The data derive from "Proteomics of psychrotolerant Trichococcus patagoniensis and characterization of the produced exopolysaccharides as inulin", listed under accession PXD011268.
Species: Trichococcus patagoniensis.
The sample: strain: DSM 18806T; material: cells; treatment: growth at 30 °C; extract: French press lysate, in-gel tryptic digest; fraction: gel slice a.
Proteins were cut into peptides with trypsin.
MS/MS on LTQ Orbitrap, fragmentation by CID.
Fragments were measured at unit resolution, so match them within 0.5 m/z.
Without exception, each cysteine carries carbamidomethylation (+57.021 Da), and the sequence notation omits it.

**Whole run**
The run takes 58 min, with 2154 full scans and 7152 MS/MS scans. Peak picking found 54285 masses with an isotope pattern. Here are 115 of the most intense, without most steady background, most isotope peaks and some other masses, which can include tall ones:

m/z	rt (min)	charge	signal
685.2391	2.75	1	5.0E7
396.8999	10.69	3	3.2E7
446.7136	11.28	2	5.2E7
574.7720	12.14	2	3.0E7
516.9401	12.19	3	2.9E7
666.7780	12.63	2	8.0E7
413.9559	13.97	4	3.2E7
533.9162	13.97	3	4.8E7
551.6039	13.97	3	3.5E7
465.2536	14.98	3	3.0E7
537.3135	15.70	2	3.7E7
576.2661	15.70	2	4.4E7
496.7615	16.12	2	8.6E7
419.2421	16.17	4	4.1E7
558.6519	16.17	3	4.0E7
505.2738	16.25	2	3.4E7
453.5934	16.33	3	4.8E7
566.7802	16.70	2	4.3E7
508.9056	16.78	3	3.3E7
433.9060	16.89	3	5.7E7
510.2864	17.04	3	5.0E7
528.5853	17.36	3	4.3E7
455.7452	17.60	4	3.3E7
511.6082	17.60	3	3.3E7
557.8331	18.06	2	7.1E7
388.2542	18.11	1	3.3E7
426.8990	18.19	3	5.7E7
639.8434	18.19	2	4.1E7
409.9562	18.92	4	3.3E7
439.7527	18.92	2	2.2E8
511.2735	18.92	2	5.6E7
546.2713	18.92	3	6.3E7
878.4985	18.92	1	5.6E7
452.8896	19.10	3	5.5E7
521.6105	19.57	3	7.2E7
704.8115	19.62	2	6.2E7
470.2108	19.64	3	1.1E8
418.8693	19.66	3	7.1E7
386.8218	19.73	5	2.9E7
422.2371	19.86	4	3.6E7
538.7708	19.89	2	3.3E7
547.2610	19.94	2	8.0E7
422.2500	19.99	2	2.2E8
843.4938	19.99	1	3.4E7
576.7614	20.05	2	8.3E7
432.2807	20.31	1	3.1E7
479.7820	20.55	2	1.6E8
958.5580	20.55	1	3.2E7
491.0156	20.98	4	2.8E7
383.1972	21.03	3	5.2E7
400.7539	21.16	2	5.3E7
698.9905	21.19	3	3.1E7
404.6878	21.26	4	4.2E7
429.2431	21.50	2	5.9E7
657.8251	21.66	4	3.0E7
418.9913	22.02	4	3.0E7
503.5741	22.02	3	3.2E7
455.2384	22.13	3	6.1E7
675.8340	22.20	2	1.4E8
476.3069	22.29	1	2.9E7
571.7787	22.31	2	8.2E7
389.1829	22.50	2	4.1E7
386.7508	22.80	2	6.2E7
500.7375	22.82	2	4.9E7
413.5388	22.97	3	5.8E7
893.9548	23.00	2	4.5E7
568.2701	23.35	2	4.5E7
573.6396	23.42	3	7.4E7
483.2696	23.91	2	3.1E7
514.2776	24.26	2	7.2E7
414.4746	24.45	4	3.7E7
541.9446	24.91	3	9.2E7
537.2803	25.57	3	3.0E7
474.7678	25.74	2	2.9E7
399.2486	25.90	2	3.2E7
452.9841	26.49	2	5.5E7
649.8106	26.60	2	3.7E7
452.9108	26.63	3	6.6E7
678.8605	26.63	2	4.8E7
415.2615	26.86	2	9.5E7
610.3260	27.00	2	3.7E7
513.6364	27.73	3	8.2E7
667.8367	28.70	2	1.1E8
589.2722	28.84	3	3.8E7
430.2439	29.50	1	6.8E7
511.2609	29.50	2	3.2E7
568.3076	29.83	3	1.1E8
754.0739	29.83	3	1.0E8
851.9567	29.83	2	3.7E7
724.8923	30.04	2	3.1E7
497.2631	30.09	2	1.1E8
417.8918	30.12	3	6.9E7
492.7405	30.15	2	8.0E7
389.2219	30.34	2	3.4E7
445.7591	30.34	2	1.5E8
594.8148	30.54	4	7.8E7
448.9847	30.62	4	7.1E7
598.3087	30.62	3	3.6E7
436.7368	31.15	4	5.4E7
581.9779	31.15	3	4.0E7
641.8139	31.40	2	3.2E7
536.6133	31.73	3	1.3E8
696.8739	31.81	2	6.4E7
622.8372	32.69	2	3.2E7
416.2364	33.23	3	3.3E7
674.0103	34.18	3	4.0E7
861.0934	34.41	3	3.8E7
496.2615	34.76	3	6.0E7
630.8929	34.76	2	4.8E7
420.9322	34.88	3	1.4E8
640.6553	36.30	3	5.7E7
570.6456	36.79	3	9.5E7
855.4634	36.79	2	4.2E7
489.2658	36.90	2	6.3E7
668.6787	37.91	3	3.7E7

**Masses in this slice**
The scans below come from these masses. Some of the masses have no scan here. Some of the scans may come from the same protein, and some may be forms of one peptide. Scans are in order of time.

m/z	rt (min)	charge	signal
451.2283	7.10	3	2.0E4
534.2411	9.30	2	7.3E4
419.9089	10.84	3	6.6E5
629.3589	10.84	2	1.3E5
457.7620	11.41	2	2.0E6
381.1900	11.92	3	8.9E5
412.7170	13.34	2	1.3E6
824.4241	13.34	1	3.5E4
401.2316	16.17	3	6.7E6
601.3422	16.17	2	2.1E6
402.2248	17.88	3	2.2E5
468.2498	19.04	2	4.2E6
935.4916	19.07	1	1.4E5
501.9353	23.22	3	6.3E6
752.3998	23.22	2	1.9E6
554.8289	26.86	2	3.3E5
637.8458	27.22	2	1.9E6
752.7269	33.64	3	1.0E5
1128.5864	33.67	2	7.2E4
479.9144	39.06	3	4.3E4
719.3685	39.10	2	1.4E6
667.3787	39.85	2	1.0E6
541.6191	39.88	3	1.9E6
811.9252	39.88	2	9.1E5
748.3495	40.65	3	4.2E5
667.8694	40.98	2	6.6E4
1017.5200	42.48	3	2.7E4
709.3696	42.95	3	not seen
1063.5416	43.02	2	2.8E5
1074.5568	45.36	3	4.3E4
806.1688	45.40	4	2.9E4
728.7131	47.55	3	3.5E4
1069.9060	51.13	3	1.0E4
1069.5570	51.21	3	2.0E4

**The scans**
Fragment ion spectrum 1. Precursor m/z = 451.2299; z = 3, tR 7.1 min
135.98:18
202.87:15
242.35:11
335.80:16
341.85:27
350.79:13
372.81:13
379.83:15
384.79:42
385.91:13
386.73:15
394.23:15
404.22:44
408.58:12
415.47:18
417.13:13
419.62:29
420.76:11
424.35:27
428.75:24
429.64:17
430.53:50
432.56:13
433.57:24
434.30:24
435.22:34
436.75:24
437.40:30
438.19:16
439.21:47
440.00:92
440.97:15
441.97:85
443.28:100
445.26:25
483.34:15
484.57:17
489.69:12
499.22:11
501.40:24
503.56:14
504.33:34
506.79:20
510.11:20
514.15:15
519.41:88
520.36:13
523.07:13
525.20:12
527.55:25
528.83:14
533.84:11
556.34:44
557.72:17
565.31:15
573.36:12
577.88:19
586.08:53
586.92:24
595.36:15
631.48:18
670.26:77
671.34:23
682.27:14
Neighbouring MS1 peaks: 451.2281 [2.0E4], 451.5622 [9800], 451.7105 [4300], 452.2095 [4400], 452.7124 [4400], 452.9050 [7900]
Possible identities:
  RVEGNNYDTRK | firm
Explained peaks: 404.22: y3, 519.41: y4, 682.27: y5, 341.85: y5++, 556.34: b5, 670.26: b6, 335.80: b6++, 417.13: b7++, 525.20: b9++, 135.98: imm(Y), 520.36: y4 M+1, 671.34: b6 M+1

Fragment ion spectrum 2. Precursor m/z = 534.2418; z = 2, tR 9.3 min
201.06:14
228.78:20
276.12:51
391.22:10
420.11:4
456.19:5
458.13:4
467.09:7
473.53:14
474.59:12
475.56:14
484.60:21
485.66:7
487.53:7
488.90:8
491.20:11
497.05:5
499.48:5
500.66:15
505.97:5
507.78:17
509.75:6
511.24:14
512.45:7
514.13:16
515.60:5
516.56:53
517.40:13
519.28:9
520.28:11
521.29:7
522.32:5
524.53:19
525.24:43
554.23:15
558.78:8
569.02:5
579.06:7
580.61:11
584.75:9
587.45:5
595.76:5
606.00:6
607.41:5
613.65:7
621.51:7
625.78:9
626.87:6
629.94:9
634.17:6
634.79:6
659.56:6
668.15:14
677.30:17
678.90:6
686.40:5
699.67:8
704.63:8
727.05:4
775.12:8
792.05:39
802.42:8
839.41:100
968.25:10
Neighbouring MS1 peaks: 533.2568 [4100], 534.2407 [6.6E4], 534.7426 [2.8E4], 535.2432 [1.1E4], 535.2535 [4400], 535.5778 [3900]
Possible identities:
  VEGNNYDTR | firm
Explained peaks: 276.12: y2, 391.22: y3, 554.23: y4, 668.15: y5, 839.41: y7, 420.11: y7++, 968.25: y8, 484.60: y8++, 514.13: b5, 677.30: b6, 792.05: b7, 497.05: b5-NH3, 775.12: b7-NH3, 201.06: a2, 525.24: parent-H2O++

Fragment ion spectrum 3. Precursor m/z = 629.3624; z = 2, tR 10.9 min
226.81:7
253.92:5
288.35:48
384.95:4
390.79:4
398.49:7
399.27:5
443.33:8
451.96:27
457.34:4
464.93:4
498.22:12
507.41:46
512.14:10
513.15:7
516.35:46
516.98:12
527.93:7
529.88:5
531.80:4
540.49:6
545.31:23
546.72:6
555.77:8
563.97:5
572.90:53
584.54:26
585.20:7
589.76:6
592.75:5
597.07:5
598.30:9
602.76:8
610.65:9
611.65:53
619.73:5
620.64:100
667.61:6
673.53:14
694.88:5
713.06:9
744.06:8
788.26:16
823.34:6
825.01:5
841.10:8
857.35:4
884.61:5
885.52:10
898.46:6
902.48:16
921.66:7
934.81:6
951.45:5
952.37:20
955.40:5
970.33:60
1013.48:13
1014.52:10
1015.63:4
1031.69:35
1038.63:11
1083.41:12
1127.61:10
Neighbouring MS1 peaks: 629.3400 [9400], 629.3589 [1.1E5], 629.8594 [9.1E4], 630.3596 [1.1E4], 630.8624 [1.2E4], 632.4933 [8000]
Possible identities:
  LIENDKKELR | firm
Explained peaks: 288.35: y2, 545.31: y4, 673.53: y5, 788.26: y6, 902.48: y7, 451.96: y7++, 1031.69: y8, 516.35: y8++, 572.90: y9++, 585.20: b5, 970.33: b8, 1083.41: b9, 884.61: y7-H2O, 885.52: y7-NH3, 1013.48: y8-H2O, 507.41: y8-H2O++, 1127.61: y9-NH3, 823.34: b7-H2O, 952.37: b8-H2O, 620.64: parent-H2O++, 1014.52: y8-H2O M+1

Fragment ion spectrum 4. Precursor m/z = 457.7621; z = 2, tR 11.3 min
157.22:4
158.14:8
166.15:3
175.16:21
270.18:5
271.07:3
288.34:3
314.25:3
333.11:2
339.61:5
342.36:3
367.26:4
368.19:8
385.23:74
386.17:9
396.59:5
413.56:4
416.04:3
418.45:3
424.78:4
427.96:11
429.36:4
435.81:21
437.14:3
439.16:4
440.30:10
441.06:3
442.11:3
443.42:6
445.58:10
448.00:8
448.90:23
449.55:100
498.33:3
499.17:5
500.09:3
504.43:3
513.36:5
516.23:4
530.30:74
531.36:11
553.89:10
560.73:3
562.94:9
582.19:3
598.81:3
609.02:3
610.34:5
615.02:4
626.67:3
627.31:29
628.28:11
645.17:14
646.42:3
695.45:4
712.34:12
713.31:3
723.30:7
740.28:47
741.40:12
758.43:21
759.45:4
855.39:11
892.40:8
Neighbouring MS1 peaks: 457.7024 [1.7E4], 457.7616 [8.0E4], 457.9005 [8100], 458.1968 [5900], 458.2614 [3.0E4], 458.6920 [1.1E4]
Possible identities:
  RIDNQLR | good
Explained peaks: 175.16: y1, 288.34: y2, 530.30: y4, 758.43: y6, 385.23: b3, 499.17: b4, 627.31: b5, 740.28: b6, 158.14: y1-NH3, 513.36: y4-NH3, 367.26: b3-H2O, 368.19: b3-NH3, 610.34: b5-NH3, 723.30: b6-NH3, 448.90: parent-H2O++, 386.17: b3 M+1, 531.36: y4 M+1, 759.45: y6 M+1

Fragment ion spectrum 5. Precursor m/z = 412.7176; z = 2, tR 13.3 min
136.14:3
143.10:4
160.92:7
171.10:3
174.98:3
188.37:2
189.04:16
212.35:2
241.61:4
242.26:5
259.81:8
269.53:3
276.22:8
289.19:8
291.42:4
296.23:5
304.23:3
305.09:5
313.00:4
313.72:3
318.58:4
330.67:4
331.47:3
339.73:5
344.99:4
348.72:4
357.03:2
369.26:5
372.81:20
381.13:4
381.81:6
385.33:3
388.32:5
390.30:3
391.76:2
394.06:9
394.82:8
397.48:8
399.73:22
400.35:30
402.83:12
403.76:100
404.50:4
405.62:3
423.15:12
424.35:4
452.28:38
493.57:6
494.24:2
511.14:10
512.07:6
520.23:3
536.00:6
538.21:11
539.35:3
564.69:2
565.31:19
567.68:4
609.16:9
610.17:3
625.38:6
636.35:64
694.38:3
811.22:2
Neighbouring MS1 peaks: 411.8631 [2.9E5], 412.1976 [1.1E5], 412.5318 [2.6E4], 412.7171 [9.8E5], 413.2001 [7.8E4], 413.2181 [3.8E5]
Possible identities:
  STALYNR | firm
Explained peaks: 174.98: y1, 289.19: y2, 452.28: y3, 565.31: y4, 636.35: y5, 189.04: b2, 171.10: b2-H2O, 403.76: parent-H2O++, 136.14: imm(Y)

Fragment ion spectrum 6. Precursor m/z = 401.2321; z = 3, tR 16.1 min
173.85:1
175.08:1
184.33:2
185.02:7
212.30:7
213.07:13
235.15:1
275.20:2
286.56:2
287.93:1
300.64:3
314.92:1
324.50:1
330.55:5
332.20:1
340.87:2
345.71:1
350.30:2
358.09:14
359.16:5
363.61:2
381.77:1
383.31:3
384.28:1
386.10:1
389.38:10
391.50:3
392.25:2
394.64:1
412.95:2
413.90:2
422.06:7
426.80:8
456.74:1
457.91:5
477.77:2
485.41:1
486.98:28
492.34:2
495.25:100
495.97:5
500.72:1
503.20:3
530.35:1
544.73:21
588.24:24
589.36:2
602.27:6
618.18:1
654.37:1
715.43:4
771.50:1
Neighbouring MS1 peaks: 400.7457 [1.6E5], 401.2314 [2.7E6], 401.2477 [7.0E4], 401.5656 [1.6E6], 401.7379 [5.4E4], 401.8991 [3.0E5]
Possible identities:
  LVHHLDQALR | firm
Explained peaks: 602.27: y5, 426.80: y7++, 495.25: y8++, 330.55: y8+++, 544.73: y9++, 213.07: b2, 300.64: b5++, 422.06: b7++, 457.91: b8++, 185.02: a2, 358.09: y6++ or b6++

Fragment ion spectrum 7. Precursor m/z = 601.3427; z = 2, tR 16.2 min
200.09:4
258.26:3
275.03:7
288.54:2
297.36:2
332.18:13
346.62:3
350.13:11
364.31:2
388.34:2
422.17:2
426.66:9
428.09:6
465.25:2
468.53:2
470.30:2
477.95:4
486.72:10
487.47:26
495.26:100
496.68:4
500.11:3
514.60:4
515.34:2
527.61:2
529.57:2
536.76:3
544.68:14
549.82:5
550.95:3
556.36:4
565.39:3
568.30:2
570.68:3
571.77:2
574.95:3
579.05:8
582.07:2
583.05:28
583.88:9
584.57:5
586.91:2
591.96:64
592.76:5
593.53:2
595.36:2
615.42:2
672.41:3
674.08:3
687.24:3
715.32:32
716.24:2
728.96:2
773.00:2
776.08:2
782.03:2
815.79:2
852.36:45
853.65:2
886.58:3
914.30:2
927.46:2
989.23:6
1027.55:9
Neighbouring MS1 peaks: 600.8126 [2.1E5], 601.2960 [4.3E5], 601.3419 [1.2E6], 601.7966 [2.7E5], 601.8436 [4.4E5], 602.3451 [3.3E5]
Same neutral mass as scan 6, in a different charge state and at about the same time. The peaks in common include that scan's y7++, y8++ and y9++.
Possible identities:
  LVHHLDQALR | firm
Explained peaks: 715.32: y6, 852.36: y7, 426.66: y7++, 495.26: y8++, 544.68: y9++, 350.13: b3, 914.30: b8, 1027.55: b9, 332.18: b3-H2O, 486.72: y8-H2O++ or y8-NH3++, 591.96: parent-H2O++, 716.24: y6 M+1

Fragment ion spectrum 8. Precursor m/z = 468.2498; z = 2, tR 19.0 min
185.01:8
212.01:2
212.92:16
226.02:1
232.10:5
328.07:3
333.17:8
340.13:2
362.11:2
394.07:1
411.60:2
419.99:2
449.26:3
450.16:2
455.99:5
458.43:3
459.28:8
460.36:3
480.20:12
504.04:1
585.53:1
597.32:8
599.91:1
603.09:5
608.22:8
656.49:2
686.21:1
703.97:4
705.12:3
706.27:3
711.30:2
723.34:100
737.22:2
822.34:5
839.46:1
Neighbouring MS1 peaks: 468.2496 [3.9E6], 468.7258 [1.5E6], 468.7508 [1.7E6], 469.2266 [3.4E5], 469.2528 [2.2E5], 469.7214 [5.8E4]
Possible identities:
  IVDQFTGR | firm
Explained peaks: 232.10: y2, 333.17: y3, 480.20: y4, 608.22: y5, 723.34: y6, 362.11: y6++, 822.34: y7, 212.92: b2, 328.07: b3, 455.99: b4, 603.09: b5, 706.27: y6-NH3, 185.01: a2, 459.28: parent-H2O++

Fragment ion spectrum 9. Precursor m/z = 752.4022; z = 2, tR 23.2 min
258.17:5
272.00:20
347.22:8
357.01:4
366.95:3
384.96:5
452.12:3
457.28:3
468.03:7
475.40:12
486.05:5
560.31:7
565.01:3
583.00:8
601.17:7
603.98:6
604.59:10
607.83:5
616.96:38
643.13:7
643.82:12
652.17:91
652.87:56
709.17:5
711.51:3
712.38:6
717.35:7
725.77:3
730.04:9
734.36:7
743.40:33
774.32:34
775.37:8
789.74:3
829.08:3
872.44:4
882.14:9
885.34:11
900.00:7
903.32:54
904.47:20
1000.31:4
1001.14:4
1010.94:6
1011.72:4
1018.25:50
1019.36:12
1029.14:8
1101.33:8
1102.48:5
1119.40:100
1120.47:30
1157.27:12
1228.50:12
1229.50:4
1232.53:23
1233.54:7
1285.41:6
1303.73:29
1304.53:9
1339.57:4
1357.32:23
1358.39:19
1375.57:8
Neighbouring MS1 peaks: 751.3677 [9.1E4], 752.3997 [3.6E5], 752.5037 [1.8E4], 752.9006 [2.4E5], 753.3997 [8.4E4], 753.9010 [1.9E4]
Possible identities:
  SIALTDEGIEKAEK | firm
Explained peaks: 347.22: y3, 475.40: y4, 717.35: y6, 774.32: y7, 903.32: y8, 452.12: y8++, 1018.25: y9, 1119.40: y10, 560.31: y10++, 1232.53: y11, 616.96: y11++, 1303.73: y12, 652.17: y12++, 272.00: b3, 384.96: b4, 486.05: b5, 601.17: b6, 730.04: b7, 1029.14: b10, 1157.27: b11, 1228.50: b12, 1357.32: b13, 457.28: y4-H2O, 885.34: y8-H2O, 1000.31: y9-H2O, 1101.33: y10-H2O, 1285.41: y12-H2O, 366.95: b4-H2O, 468.03: b5-H2O, 583.00: b6-H2O, 712.38: b7-H2O, 882.14: b9-H2O, 1339.57: b13-H2O, 357.01: a4, 743.40: parent-H2O++, 775.37: y7 M+1, 904.47: y8 M+1, 1019.36: y9 M+1, 1120.47: y10 M+1, 1229.50: b12 M+1, 1233.54: y11 M+1, 1358.39: b13 M+1

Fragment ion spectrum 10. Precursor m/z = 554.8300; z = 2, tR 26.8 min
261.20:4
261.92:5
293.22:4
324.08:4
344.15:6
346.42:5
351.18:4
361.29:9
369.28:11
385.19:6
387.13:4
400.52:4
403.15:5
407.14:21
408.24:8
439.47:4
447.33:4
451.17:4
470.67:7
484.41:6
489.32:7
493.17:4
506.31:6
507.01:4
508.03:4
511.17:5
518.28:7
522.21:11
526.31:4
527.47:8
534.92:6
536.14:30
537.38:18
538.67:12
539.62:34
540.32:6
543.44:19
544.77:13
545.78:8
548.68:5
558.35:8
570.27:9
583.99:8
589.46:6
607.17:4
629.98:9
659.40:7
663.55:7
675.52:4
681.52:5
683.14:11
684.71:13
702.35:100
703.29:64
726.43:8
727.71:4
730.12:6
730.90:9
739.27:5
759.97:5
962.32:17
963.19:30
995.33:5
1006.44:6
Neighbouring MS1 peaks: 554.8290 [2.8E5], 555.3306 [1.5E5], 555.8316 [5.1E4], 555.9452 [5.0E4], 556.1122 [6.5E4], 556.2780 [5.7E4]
Possible identities:
  RVLGLYPYK | firm
Explained peaks: 407.14: y3, 570.27: y4, 683.14: y5, 369.28: b3, 702.35: b6, 962.32: b8, 351.18: b3-H2O, 522.21: b5-NH3

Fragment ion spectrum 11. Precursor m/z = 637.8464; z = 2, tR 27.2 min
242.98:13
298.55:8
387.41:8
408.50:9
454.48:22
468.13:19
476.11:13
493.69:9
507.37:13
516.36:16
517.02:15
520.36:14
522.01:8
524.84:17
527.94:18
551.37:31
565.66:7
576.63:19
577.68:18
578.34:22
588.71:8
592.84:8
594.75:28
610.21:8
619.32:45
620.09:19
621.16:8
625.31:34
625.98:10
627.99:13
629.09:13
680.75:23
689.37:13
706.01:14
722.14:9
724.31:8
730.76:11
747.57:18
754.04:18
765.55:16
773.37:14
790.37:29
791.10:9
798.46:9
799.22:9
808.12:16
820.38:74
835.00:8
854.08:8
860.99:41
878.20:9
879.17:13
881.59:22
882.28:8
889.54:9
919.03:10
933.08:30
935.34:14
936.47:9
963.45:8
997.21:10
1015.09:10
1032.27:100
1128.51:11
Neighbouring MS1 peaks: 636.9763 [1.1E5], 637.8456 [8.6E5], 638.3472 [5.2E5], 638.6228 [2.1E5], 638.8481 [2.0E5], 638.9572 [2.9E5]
Possible identities:
  LEVINETESLK | firm
Explained peaks: 476.11: y4, 820.38: y7, 1032.27: y9, 242.98: b2, 1128.51: b10

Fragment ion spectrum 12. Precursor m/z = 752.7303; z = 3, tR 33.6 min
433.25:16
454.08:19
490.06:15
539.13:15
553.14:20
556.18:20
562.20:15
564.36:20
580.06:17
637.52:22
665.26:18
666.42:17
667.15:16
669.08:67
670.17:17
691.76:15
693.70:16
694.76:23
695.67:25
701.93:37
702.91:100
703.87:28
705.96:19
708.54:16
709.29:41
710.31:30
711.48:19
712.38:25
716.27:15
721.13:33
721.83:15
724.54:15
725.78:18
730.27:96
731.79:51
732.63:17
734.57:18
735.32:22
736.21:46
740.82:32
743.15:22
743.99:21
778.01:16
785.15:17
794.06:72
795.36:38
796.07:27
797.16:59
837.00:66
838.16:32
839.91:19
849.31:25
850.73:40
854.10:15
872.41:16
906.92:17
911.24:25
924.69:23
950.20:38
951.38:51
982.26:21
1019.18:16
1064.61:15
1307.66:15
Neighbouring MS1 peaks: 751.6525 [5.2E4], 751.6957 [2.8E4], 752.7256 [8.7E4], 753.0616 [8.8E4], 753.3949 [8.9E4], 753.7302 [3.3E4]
Possible identities:
  EAEIIIGAGQPGAVTIATNM[Oxidation]AGR | good
Explained peaks: 665.26: y6, 736.21: y7, 849.31: y8, 950.20: y9, 637.52: y13++, 701.93: y14++, 730.27: y15++, 794.06: y17++, 850.73: y18++, 556.18: b5, 669.08: b6, 797.16: b8, 854.10: b9, 982.26: b10, 796.07: b17++, 670.17: b6 M+1

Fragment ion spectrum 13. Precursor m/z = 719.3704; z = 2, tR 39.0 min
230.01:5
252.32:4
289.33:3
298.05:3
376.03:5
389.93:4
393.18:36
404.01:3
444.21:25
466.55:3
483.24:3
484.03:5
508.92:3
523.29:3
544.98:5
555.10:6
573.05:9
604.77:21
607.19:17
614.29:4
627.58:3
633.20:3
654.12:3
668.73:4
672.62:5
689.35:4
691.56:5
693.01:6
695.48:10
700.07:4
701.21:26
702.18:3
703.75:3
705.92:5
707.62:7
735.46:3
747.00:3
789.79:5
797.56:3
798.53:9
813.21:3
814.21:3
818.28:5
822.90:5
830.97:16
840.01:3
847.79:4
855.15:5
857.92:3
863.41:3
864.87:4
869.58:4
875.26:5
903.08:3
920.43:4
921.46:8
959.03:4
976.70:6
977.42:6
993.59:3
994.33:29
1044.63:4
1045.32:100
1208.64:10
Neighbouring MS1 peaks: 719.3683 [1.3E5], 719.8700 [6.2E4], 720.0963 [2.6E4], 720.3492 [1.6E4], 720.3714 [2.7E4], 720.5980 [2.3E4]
Possible identities:
  NDYPDLLYPSLK | good
Explained peaks: 444.21: y4, 607.19: y5, 1045.32: y9, 1208.64: y10, 604.77: y10++, 230.01: b2, 393.18: b3, 830.97: b7, 994.33: b8, 376.03: b3-NH3, 700.07: b6-H2O, 701.21: b6-NH3, 813.21: b7-H2O, 814.21: b7-NH3, 977.42: b8-NH3

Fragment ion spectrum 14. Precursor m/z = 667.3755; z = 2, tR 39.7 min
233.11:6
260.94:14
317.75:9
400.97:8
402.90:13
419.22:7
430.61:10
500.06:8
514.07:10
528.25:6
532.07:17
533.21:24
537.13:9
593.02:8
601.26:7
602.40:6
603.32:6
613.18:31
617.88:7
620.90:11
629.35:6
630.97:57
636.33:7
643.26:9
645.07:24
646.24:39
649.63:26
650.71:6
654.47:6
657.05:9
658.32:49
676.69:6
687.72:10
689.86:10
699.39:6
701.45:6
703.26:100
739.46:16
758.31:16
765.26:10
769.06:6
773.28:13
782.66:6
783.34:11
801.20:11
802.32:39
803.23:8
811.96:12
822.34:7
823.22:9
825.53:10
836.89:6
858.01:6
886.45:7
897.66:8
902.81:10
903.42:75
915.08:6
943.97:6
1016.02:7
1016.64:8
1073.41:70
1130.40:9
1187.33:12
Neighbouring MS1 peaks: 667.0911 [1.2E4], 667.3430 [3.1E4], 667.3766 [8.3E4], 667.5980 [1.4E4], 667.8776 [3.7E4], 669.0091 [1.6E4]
Possible identities:
  FLGLTVGLNTNGK | firm
Explained peaks: 419.22: y4, 533.21: y5, 646.24: y6, 703.26: y7, 802.32: y8, 903.42: y9, 1073.41: y11, 537.13: y11++, 260.94: b2, 532.07: b5, 630.97: b6, 801.20: b8, 1130.40: b11, 1187.33: b12, 400.97: y4-H2O, 514.07: b5-H2O, 613.18: b6-H2O, 783.34: b8-H2O, 233.11: a2, 773.28: a8, 317.75: y3 or b3, 1016.64: y10 or b10, 658.32: parent-H2O++, 803.23: y8 M+1

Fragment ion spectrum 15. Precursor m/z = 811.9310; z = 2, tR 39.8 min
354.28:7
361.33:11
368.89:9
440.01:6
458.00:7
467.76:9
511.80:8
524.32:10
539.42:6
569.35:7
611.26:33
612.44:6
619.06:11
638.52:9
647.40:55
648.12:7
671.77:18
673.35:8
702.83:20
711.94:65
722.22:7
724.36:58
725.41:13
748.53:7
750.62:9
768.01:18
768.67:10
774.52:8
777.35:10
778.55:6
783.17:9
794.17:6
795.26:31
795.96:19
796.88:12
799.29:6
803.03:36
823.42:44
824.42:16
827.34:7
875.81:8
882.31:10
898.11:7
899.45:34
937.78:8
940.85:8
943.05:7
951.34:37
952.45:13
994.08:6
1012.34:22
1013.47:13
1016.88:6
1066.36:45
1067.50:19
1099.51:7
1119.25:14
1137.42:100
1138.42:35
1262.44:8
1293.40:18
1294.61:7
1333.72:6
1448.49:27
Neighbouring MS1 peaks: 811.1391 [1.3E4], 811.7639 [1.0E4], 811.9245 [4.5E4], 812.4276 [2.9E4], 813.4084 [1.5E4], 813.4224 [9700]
Possible identities:
  SLEGVADKVISYADR | firm
Explained peaks: 524.32: y4, 611.26: y5, 724.36: y6, 823.42: y7, 951.34: y8, 1066.36: y9, 1137.42: y10, 569.35: y10++, 619.06: y11++, 1293.40: y12, 647.40: y12++, 711.94: y13++, 899.45: b9, 1012.34: b10, 1099.51: b11, 1262.44: b12, 1333.72: b13, 1448.49: b14, 702.83: y13-H2O++, 368.89: b4-H2O, 783.17: b8-NH3, 882.31: b9-NH3, 458.00: a5, 803.03: parent-H2O++, 612.44: y5 M+1, 725.41: y6 M+1, 824.42: y7 M+1, 952.45: y8 M+1, 1013.47: b10 M+1, 1067.50: y9 M+1, 1138.42: y10 M+1

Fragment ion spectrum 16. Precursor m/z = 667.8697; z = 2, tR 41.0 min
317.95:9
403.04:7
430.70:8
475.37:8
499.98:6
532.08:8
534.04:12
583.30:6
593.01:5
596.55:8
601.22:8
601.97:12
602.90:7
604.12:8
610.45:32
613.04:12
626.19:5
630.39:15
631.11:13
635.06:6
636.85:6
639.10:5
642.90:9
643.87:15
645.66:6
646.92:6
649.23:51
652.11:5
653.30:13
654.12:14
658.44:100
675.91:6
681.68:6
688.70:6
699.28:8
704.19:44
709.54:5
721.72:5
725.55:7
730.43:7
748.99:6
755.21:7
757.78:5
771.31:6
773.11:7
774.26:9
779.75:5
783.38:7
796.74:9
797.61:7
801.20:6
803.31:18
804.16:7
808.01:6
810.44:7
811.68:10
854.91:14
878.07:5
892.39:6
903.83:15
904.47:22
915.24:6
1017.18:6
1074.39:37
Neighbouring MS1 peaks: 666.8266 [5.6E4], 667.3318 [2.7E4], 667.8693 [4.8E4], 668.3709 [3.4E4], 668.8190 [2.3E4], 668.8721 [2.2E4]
Relative to scan 14, the neutral mass is about 0.99 Da heavier. Recurring here: that scan's b5, b6 and b8.
Possible identities:
  FLGLTVGLNTN[Deamidated]GK | good
  FLGLTVGLN[Deamidated]TNGK | speculative
The doubt is over which residue is modified.
Explained peaks, assuming the first: 534.04: y5, 704.19: y7, 803.31: y8, 904.47: y9, 1074.39: y11, 317.95: b3, 532.08: b5, 631.11: b6, 801.20: b8, 915.24: b9, 783.38: b8-H2O, 658.44: parent-H2O++, 804.16: y8 M+1

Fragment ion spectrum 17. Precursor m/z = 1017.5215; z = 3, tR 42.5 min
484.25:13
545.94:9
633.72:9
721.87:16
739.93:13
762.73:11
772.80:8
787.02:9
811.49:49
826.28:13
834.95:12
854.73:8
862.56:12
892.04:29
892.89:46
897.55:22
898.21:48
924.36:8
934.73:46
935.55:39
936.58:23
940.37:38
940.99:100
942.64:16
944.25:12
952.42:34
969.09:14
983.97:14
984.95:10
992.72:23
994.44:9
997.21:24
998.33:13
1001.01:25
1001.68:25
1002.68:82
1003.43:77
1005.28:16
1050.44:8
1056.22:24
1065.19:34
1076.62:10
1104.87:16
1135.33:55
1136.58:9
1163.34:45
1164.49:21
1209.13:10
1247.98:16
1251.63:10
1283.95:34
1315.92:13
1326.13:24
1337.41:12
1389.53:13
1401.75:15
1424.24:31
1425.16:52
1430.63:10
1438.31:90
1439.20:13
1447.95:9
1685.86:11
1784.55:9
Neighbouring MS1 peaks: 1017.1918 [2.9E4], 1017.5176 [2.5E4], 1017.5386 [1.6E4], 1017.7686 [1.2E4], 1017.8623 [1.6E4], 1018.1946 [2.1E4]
Possible identities:
  TEEEEFREIYNMNVISIPTNRPIVR with an M+1 precursor | fair
  TEEEEFREIYNMNVISIPTN[Deamidated]RPIVR | speculative
Explained peaks, assuming the first: 484.25: y4, 952.42: y8, 739.93: y13++, 862.56: y15++, 944.25: y16++, 811.49: y20+++, 897.55: y22+++, 1163.34: b9, 1784.55: b14, 892.89: b14++, 992.72: b16++, 1283.95: b21++, 1438.31: b24++, 940.37: y23+++ or b15-H2O++, 1065.19: y18++ or y9, 1164.49: b9 M+1

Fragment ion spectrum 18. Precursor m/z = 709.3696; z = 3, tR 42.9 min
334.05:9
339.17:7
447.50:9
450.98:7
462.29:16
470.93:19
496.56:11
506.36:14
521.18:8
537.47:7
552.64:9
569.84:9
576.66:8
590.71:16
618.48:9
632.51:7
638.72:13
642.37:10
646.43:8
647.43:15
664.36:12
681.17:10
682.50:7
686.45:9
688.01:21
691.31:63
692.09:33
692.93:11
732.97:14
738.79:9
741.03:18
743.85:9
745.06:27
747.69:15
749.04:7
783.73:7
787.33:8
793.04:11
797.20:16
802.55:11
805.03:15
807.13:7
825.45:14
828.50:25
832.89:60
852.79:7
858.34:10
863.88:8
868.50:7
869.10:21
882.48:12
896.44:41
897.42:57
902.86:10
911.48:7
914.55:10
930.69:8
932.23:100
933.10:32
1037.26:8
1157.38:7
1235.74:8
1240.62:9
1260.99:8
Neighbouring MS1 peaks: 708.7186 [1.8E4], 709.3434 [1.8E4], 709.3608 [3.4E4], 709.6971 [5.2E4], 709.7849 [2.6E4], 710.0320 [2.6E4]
Possible identities:
  DFAGAALVHPDSISLADLEGK | firm
Explained peaks: 632.51: y6, 741.03: y14++, 832.89: y16++, 868.50: y17++, 932.23: y19++, 334.05: b3, 462.29: b5, 646.43: b7, 882.48: b9, 783.73: b16++, 691.31: y13++ or b14++, 897.42: b18++ or y18++

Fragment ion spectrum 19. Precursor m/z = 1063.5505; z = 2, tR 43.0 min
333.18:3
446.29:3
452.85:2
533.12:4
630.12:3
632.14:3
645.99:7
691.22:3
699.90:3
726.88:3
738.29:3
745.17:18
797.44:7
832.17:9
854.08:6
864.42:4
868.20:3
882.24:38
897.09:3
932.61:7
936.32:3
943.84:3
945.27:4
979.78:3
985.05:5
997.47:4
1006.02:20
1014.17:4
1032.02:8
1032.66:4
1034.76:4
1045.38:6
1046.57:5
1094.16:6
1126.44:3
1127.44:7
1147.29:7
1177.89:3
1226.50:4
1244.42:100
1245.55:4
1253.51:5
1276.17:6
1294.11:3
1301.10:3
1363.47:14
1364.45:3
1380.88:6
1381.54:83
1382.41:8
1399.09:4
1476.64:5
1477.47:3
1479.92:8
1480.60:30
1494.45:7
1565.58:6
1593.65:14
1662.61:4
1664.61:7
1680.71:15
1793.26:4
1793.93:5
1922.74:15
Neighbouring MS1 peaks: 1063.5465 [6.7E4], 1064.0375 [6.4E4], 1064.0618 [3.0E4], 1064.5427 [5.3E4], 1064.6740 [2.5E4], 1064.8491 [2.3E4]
The same neutral mass as scan 18, in a different charge state and at about the same time. Shared peaks include scan 18's b7, b9, y6 and y17++.
Possible identities:
  DFAGAALVHPDSISLADLEGK | firm
Explained peaks: 446.29: y4, 632.14: y6, 832.17: y8, 945.27: y9, 1147.29: y11, 1244.42: y12, 1381.54: y13, 1480.60: y14, 1593.65: y15, 797.44: y15++, 1664.61: y16, 868.20: y17++, 1006.02: y20++, 533.12: b6, 645.99: b7, 882.24: b9, 1094.16: b11, 1494.45: b15, 1565.58: b16, 1680.71: b17, 1922.74: b19, 1226.50: y12-H2O, 864.42: b9-H2O, 1476.64: b15-H2O, 1662.61: b17-H2O, 745.17: y7 or b8, 1363.47: b14-H2O or y13-H2O, 1245.55: y12 M+1, 1382.41: y13 M+1, 1477.47: b15-H2O M+1

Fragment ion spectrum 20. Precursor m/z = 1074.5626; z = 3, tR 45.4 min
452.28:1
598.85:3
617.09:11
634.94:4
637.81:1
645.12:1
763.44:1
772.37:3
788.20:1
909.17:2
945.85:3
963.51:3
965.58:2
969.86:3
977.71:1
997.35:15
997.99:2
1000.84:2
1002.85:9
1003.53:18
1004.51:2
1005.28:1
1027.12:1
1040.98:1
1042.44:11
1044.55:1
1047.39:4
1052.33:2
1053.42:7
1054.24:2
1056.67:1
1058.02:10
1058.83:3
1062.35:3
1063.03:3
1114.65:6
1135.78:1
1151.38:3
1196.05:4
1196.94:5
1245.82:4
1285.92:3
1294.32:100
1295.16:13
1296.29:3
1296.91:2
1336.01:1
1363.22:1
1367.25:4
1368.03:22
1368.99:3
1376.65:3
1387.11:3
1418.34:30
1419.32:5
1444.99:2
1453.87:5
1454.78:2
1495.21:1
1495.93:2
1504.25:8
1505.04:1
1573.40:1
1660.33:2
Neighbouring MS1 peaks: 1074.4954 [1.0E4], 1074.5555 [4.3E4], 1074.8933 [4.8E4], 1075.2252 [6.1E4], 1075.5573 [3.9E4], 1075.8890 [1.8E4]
Possible identities:
  TLTATM[Oxidation]PVYLNALSGEGVHVVTVNEYLASR | firm
Explained peaks: 772.37: y14++, 965.58: y18++, 1058.02: y20++, 1114.65: y21++, 1196.05: y22++, 1245.82: y23++, 1294.32: y24++, 1368.03: y25++, 1418.34: y26++, 1453.87: y27++, 1504.25: y28++, 1003.53: y28+++, 997.35: y28-H2O+++, 617.09: y11-H2O++ or b6-H2O

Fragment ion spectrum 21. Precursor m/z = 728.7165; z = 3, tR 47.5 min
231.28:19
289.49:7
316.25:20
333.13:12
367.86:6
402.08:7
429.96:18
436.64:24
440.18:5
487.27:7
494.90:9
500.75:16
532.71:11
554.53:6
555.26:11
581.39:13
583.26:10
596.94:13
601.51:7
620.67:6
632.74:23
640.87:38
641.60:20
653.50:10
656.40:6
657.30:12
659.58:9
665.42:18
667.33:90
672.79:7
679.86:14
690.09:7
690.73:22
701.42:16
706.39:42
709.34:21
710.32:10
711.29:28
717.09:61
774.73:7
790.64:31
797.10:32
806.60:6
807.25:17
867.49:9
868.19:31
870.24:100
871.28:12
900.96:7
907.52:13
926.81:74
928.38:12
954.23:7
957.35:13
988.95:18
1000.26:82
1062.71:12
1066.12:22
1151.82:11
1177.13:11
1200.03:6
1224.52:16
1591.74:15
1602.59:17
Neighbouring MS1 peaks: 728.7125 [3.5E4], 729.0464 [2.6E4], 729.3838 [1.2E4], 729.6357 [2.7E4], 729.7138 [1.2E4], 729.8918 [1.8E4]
Possible identities:
  ANFIM[Oxidation]IVDIDYVVEDGKVK | firm
Explained peaks: 1151.82: y10, 632.74: y11++, 690.73: y12++, 1591.74: y14, 870.24: y15++, 926.81: y16++, 1000.26: y17++, 667.33: y17+++, 333.13: b3, 706.39: b6, 656.40: b11++, 657.30: y6-H2O, 316.25: b3-NH3

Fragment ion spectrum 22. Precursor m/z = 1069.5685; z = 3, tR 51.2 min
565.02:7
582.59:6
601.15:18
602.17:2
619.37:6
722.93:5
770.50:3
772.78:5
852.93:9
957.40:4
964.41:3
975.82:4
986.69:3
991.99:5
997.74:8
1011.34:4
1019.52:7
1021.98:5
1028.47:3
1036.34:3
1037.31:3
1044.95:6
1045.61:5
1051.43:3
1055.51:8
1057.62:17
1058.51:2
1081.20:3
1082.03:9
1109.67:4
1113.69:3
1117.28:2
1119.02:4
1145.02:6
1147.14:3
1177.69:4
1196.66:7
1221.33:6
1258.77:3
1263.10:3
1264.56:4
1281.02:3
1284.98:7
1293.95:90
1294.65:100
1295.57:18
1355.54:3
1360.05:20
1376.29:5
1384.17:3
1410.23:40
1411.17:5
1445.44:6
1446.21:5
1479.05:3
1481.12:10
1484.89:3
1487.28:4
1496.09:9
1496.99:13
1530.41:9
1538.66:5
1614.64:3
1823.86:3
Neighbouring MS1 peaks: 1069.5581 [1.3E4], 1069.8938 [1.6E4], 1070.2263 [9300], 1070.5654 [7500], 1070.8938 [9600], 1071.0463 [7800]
Against scan 20, the neutral mass is about 14.98 Da lighter. Shared peaks include scan 20's y24++. Shifted by that mass, divided by the ion's charge: scan 20's y25++ to 1360.05, y28++ to 1496.99.
Possible identities:
  TLTATMPVYLNALSGEGVHVVTVN[Deamidated]EYLASR | fair
Explained peaks: 1196.66: y22++, 1294.65: y24++, 1360.05: y25++, 1410.23: y26++, 1496.99: y28++, 619.37: b6, 601.15: b6-H2O or y17-NH3+++

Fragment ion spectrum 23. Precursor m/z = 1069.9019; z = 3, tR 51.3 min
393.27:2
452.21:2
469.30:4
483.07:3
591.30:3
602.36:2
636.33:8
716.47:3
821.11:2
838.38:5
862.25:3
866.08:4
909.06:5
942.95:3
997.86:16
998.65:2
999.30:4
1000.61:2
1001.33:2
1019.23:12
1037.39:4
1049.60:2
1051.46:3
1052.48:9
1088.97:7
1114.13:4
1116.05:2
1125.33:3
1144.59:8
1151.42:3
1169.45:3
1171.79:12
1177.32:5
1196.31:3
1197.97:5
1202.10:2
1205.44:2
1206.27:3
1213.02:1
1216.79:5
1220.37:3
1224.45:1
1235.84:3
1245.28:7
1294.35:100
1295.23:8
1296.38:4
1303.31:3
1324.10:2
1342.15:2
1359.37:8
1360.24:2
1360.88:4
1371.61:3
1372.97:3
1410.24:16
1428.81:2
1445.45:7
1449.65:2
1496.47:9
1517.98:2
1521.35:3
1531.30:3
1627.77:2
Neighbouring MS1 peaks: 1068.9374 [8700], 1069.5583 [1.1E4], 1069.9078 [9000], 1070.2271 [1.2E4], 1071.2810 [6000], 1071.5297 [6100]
Possible identities:
  TLTATMPVYLNALSGEGVHVVTVNEYLASR with an M+2 precursor | good
Explained peaks: 1052.48: y9, 1151.42: y10, 909.06: y17++, 1001.33: y19++, 1196.31: y22++, 1294.35: y24++, 1359.37: y25++, 1410.24: y26++, 1496.47: y28++, 997.86: y28+++, 716.47: b7, 1019.23: b20-H2O++

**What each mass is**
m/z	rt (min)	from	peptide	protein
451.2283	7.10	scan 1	RVEGNNYDTRK	secA
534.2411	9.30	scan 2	VEGNNYDTR	secA
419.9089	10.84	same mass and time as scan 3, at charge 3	LIENDKKELR	secA
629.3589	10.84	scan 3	LIENDKKELR	secA
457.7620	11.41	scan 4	RIDNQLR	secA
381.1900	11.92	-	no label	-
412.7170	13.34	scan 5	STALYNR	secA
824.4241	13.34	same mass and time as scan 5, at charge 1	STALYNR	secA
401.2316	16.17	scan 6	LVHHLDQALR	secA
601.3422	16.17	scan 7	LVHHLDQALR	secA
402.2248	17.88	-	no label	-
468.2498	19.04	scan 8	IVDQFTGR	secA
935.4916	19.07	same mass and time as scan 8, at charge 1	IVDQFTGR	secA
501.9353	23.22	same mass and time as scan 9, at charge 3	SIALTDEGIEKAEK	secA
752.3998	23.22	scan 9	SIALTDEGIEKAEK	secA
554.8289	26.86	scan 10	RVLGLYPYK	secA
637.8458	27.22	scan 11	LEVINETESLK	secA
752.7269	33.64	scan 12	EAEIIIGAGQPGAVTIATNM[Oxidation]AGR	secA
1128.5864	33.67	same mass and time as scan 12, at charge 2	EAEIIIGAGQPGAVTIATNM[Oxidation]AGR	secA
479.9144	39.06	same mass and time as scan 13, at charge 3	NDYPDLLYPSLK	secA
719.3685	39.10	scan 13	NDYPDLLYPSLK	secA
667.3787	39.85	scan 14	FLGLTVGLNTNGK	secA
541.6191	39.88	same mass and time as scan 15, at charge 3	SLEGVADKVISYADR	secA
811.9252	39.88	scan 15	SLEGVADKVISYADR	secA
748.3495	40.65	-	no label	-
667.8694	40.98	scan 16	FLGLTVGLNTN[Deamidated]GK (site uncertain)	secA
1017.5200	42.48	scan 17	TEEEEFREIYNMNVISIPTNRPIVR with an M+1 precursor (modification uncertain)	secA
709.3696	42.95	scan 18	DFAGAALVHPDSISLADLEGK	secA
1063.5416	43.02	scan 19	DFAGAALVHPDSISLADLEGK	secA
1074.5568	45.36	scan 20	TLTATM[Oxidation]PVYLNALSGEGVHVVTVNEYLASR	secA
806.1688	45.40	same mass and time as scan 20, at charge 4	TLTATM[Oxidation]PVYLNALSGEGVHVVTVNEYLASR	secA
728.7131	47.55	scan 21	ANFIM[Oxidation]IVDIDYVVEDGKVK	secA
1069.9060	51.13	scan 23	TLTATMPVYLNALSGEGVHVVTVNEYLASR with an M+2 precursor	secA
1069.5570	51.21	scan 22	TLTATMPVYLNALSGEGVHVVTVN[Deamidated]EYLASR (uncertain)	secA, if the peptide is right

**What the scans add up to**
- Scans 1, 2, 3, 4, 5, 6, 7, 8, 9, 10, 11, 12, 13, 14, 15, 16, 17, 18, 19, 20, 21 and 23: 18 peptides of Protein translocase subunit SecA (secA, A0A2T5IMH3). These scans cover residues 8-32, 75-83, 107-136, 147-159, 230-236, 258-271, 286-322, 376-412, 467-489, 517-523, 587-597, 618-628 and 661-681 of its 849 residues. Scan 22 may belong here too.